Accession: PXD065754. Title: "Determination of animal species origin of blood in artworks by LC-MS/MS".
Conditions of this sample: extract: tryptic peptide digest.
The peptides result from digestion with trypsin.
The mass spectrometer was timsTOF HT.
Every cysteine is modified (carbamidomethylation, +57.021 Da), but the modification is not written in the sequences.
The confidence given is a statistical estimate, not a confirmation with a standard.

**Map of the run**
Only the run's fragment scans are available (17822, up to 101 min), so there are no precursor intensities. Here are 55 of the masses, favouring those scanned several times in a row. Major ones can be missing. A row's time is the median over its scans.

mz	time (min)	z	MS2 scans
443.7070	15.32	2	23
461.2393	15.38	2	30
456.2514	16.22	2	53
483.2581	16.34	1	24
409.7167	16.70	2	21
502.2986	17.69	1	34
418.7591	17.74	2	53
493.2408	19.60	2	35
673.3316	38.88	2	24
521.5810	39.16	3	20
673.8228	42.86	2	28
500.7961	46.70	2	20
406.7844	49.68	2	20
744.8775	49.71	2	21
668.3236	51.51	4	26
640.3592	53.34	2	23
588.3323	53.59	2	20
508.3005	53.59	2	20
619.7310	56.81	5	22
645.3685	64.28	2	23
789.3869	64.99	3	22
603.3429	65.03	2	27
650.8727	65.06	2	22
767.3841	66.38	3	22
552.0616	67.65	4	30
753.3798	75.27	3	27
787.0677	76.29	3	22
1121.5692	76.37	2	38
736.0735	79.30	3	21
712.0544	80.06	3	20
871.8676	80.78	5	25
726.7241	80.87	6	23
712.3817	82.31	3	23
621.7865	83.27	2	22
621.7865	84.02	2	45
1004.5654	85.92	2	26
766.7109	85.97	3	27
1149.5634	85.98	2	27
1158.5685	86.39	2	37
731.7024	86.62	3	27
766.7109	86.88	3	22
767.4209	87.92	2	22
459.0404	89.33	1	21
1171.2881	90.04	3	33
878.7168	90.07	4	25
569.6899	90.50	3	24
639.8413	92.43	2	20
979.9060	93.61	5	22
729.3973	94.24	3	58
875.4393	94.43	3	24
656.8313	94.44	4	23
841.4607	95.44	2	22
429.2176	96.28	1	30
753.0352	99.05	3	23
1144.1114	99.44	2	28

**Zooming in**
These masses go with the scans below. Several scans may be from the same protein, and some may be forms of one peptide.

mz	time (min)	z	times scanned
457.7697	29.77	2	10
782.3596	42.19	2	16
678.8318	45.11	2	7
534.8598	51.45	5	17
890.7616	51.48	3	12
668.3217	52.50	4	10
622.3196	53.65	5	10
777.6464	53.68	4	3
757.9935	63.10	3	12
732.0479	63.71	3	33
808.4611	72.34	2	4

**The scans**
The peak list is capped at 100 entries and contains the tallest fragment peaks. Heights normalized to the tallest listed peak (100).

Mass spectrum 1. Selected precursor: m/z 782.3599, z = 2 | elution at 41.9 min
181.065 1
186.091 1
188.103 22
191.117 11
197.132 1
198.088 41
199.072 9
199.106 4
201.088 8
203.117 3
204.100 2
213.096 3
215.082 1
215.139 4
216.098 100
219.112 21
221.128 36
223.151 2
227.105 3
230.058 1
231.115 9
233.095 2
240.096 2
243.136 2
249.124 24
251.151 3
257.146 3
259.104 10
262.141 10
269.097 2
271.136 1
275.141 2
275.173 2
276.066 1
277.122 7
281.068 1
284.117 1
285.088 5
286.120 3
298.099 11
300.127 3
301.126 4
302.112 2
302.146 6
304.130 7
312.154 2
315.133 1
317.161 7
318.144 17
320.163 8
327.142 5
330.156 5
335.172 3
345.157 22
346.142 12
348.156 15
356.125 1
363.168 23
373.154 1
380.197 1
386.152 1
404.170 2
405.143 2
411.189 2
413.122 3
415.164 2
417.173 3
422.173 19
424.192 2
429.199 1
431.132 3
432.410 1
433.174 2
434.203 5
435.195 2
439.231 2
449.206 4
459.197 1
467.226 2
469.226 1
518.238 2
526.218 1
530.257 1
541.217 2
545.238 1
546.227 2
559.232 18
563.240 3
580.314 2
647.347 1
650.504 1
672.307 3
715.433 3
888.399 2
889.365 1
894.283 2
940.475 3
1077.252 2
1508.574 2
Leading candidate: [Acetyl]-GTFSQLSELHCDK
How sure: 90%
Alternative assignments: none
From: Hemoglobin subunit delta (HBD, P02042, Homo sapiens) (or a close relative)
Assigned peaks: 201.09 -> b2, 262.14 -> y2, 320.16 -> a3, 348.16 -> b3, 404.17 -> y3-H2O, 405.14 -> y3-NH3, 417.17 -> b4-H2O, 422.17 -> y3, 435.20 -> b4, 541.22 -> y4-H2O, 545.24 -> b5-H2O, 546.23 -> b5-NH3, 559.23 -> y4, 563.24 -> b5, 672.31 -> y5, 888.40 -> y7

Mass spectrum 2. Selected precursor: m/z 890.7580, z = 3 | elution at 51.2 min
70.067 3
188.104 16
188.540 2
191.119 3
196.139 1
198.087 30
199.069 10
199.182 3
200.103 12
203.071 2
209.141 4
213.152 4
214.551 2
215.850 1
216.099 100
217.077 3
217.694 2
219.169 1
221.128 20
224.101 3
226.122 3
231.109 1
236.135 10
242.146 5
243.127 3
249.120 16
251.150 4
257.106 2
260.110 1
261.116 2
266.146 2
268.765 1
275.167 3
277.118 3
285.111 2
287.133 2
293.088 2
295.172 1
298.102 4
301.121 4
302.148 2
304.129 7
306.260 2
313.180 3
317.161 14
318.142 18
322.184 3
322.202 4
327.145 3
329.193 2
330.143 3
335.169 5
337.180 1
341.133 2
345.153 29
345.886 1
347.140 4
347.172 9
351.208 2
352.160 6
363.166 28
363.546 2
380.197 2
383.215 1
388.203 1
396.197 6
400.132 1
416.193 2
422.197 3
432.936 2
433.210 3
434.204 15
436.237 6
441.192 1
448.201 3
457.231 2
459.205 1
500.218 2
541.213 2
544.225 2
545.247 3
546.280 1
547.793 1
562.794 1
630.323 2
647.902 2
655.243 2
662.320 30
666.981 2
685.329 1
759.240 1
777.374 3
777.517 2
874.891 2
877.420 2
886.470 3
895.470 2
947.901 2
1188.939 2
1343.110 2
Leading candidate: unidentified

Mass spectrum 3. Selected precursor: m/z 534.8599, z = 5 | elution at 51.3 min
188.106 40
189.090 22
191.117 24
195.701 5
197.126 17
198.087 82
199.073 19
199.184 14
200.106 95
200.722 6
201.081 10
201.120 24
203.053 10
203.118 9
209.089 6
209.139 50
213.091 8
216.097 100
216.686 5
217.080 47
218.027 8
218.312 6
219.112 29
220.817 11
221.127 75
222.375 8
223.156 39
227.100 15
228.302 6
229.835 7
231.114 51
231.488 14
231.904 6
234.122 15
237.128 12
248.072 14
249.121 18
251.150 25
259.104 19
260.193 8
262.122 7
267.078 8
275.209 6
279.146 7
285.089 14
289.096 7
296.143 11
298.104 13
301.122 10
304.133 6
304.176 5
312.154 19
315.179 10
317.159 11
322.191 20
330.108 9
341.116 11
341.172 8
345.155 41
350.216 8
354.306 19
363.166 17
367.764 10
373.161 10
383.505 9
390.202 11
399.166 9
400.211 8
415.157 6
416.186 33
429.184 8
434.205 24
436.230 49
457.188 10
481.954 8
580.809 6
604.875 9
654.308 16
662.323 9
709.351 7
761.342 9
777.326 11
Leading candidate: NTFAQLSELHCDKLHVDPENFR
How sure: 70%
Alternative assignments: none
From: Hemoglobin beta A subunit (HBB, C7EM11) (or a close relative), if the peptide is right
Assigned peaks: 188.11 -> a2, 198.09 -> b2-H2O, 199.07 -> b2-NH3, 216.10 -> b2, 304.18 -> y2-H2O, 312.15 -> int VDP, 322.19 -> y2, 345.16 -> b3-H2O, 350.22 -> int LHV, 363.17 -> b3, 416.19 -> b4-H2O, 434.21 -> b4, 436.23 -> y3, 662.32 -> y5

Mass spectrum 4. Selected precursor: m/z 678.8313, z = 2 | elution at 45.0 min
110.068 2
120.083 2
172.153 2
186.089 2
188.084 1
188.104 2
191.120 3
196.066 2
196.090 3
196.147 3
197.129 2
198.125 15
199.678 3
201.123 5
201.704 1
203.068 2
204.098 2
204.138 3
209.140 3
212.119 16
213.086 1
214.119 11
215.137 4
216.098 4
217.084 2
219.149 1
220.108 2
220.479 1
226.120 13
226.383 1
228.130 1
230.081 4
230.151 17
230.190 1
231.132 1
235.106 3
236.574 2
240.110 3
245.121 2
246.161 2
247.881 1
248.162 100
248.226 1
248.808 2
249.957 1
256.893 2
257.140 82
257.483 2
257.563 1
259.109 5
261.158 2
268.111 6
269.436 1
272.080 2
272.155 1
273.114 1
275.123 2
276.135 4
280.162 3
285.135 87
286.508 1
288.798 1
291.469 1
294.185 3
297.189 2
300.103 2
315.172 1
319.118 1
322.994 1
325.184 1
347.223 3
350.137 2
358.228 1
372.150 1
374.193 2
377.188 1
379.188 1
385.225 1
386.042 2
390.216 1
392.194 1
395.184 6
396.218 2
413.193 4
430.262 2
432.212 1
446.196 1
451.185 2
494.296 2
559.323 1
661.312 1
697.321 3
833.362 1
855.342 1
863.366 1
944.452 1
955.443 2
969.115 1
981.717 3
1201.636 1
Leading candidate: HFQTFSDFVTK
How sure: 98%
Alternative assignments: none
From: Uncharacterized protein (A0A8B9ILB0)
Assigned peaks: 120.08 -> F immonium, 201.12 -> int VT, 203.07 -> int SD, 230.15 -> y2-H2O, 231.13 -> y2-NH3, 235.11 -> int FS, 248.16 -> y2, 257.14 -> a2, 276.14 -> int FQ, 285.14 -> b2, 347.22 -> y3, 350.14 -> int FSD, 395.18 -> b3-H2O, 413.19 -> b3, 451.19 -> int TFSD, 494.30 -> y4, 661.31 -> b5, 863.37 -> b7

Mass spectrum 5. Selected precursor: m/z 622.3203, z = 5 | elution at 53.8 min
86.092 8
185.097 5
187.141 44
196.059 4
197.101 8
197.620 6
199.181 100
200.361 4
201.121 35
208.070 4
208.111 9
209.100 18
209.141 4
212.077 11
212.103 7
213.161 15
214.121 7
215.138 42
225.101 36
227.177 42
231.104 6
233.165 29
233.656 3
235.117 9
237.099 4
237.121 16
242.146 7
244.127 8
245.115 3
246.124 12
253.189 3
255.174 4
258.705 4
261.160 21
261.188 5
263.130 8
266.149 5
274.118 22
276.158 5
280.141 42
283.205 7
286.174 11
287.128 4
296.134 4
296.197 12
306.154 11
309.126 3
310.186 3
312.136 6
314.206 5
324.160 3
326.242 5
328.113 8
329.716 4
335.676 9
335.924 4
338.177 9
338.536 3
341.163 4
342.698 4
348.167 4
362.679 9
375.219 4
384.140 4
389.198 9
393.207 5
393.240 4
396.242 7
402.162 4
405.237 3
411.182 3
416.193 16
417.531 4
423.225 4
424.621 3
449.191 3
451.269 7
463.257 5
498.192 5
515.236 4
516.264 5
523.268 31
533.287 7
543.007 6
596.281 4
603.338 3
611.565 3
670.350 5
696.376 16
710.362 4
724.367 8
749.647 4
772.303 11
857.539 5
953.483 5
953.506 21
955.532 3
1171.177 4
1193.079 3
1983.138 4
Leading candidate: LLSHCLLVTLAAHHPDDFNPSVHASLDK
How sure: 90%
Alternative assignments: none
From: Hemoglobin subunit alpha (HBA, P01965, Sus scrofa) (or a close relative)
Assigned peaks: 199.18 -> a2, 227.18 -> b2, 244.13 -> y2-H2O, 245.12 -> y2-NH3, 280.14 -> int AAH, 286.17 -> int TLA, 296.13 -> int HAS, 296.20 -> b3-H2O, 306.15 -> b5++, 314.21 -> b3, 326.24 -> int LLV, 328.11 -> int PDD, 335.68 -> y6++, 375.22 -> y3, 411.18 -> int HCL, 451.27 -> b4, 516.26 -> y5-NH3, 533.29 -> y5, 670.35 -> y6, 724.37 -> b6, 953.51 -> y9

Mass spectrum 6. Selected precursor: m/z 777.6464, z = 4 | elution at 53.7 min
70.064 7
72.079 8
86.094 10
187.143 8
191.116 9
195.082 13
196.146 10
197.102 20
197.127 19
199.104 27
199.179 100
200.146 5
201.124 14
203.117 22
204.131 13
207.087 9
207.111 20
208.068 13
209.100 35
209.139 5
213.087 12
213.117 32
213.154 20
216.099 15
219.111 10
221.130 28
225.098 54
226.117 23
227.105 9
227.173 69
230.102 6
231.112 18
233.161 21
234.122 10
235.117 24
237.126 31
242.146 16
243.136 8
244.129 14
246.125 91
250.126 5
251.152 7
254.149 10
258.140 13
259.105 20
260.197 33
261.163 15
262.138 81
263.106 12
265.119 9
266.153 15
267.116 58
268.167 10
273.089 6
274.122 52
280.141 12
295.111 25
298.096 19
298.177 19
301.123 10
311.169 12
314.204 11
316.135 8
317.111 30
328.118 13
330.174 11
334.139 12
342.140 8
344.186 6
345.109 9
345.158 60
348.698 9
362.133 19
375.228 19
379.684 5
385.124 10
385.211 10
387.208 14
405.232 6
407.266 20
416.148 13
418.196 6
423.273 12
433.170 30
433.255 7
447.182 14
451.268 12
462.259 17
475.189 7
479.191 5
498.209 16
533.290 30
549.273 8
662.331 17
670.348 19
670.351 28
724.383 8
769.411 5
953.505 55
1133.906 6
The same neutral mass as scan 5, in a different charge state and at about the same time. The peaks in common include scan 5's b2, b3, b4, b6, y3, y5, y6 and y9.
Leading candidate: LLSHCLLVTLAAHHPDDFNPSVHASLDK
How sure: 90%
Alternative assignments: none
From: Hemoglobin subunit alpha (HBA, P01965, Sus scrofa) (or a close relative)
Assigned peaks: 70.06 -> P immonium, 72.08 -> V immonium, 86.09 -> L/I immonium, 199.18 -> a2, 227.17 -> b2, 244.13 -> y2-H2O, 258.14 -> y5-H2O++, 262.14 -> y2, 280.14 -> int AAH, 314.20 -> b3, 375.23 -> y3, 385.12 -> int SHC, 385.21 -> y7++, 387.21 -> int CLL, 423.27 -> a4, 433.26 -> b4-H2O, 451.27 -> b4, 462.26 -> y4, 498.21 -> int LSHC, 533.29 -> y5, 670.35 -> y6, 724.38 -> b6, 769.41 -> y7, 953.51 -> y9

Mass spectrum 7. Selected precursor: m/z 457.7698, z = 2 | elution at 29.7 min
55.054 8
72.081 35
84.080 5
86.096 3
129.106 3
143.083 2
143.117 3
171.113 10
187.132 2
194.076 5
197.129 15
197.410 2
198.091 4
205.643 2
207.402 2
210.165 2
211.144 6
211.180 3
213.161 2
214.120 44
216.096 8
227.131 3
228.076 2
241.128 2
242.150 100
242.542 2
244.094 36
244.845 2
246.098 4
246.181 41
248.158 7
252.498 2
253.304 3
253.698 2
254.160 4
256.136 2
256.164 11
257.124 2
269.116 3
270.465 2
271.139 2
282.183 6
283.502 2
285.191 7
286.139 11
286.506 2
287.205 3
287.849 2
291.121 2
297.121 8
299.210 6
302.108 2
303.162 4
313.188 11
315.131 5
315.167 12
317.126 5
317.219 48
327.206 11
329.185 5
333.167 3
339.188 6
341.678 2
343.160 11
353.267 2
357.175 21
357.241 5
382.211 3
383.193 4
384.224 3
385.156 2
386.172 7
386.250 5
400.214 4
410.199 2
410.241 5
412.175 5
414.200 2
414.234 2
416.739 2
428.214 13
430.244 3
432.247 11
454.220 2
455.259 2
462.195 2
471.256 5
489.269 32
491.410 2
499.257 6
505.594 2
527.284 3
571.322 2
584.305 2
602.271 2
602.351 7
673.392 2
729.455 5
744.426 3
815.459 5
Leading candidate: VAAALGDAVK
How sure: 99%
Alternative assignments: none
From: a variant or close relative of Hemoglobin subunit alpha (HBA, P07405, Felis catus)
Assigned peaks: 72.08 -> V immonium, 84.08 -> K-NH3 immonium, 86.10 -> L/I immonium, 143.08 -> int AA, 143.12 -> a2, 171.11 -> b2, 214.12 -> int AAA, 242.15 -> b3, 244.09 -> int GDA, 246.18 -> y2, 256.16 -> int AAL, 285.19 -> a4, 286.14 -> int LGD, 299.21 -> y3-H2O, 313.19 -> b4, 317.22 -> y3, 327.21 -> int AAAL, 343.16 -> int GDAV, 357.18 -> int ALGD, 414.23 -> y4-H2O, 432.25 -> y4, 471.26 -> y5-H2O, 489.27 -> y5, 602.35 -> y6, 673.39 -> y7, 744.43 -> y8, 815.46 -> y9

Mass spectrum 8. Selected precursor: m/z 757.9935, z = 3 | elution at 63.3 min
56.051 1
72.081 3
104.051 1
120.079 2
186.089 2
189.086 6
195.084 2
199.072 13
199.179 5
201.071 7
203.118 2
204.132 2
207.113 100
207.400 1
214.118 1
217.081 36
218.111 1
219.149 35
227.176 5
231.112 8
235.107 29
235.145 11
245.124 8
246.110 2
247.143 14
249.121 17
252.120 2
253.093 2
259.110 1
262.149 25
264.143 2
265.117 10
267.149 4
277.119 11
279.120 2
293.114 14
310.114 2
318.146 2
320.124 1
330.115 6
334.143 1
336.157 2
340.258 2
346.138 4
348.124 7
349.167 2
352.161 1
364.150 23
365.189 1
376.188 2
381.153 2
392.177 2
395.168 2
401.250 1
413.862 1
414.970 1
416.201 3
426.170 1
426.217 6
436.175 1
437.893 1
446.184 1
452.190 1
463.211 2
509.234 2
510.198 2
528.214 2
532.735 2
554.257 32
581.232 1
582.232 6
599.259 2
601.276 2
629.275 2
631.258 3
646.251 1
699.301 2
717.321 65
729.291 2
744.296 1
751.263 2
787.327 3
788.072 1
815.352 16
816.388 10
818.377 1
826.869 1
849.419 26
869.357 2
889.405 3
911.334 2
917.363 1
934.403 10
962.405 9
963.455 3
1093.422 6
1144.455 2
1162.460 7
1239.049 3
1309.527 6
Leading candidate: unidentified

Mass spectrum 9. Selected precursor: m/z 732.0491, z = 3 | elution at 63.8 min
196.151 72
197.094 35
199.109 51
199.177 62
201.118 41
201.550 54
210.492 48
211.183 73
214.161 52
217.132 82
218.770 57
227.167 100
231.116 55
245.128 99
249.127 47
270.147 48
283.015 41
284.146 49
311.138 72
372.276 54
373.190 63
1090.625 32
Leading candidate: unidentified

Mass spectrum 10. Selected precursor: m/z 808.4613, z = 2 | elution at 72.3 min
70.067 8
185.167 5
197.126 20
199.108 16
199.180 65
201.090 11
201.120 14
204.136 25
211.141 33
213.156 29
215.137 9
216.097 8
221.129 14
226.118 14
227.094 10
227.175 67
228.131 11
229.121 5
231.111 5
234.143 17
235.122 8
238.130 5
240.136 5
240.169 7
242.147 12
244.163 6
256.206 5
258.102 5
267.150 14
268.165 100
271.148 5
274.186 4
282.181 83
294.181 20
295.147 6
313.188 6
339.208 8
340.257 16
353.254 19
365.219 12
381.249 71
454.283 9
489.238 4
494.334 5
Leading candidate: IPAVLSGFPQLQAFK
How sure: 90%
Alternative assignments: none
From: glutathione transferase (LOC106030435, A0A8B9E433)
Assigned peaks: 70.07 -> P immonium, 268.17 -> int PAV, 282.18 -> b3, 294.18 -> y2, 313.19 -> int LQA, 353.25 -> a4, 365.22 -> y3, 381.25 -> b4, 494.33 -> b5

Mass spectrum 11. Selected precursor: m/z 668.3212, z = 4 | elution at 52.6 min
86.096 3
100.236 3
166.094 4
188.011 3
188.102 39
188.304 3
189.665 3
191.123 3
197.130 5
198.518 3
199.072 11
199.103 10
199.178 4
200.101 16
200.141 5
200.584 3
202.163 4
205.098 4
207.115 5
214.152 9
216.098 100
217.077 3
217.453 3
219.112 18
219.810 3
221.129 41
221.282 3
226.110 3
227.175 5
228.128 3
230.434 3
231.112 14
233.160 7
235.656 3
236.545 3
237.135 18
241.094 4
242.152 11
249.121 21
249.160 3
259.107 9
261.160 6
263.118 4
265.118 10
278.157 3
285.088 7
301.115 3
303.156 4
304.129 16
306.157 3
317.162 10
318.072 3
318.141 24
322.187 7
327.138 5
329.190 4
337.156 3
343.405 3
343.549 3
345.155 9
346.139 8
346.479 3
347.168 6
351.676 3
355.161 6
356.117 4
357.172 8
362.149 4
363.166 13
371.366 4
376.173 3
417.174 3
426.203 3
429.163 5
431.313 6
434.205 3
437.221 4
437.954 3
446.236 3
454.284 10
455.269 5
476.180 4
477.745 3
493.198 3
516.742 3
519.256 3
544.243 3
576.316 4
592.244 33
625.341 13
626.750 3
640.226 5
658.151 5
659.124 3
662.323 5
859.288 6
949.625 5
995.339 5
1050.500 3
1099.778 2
Leading candidate: no peptide assigned

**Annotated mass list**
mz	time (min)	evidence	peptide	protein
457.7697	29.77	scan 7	VAAALGDAVK	a variant or close relative of HBA
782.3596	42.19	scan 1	[Acetyl]-GTFSQLSELHCDK	HBD (or a close relative)
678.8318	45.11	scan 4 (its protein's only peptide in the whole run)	HFQTFSDFVTK	Uncharacterized protein (A0A8B9ILB0) (rests on one peptide)
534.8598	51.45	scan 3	NTFAQLSELHCDKLHVDPENFR (uncertain)	HBB (or a close relative), if the peptide is right
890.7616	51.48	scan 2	unknown	-
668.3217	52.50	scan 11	unknown	-
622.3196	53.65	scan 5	LLSHCLLVTLAAHHPDDFNPSVHASLDK	HBA (or a close relative)
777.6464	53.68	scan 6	LLSHCLLVTLAAHHPDDFNPSVHASLDK	HBA (or a close relative)
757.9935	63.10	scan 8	unknown	-
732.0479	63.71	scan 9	unknown	-
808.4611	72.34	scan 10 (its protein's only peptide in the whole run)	IPAVLSGFPQLQAFK	glutathione transferase (A0A8B9E433) (rests on one peptide)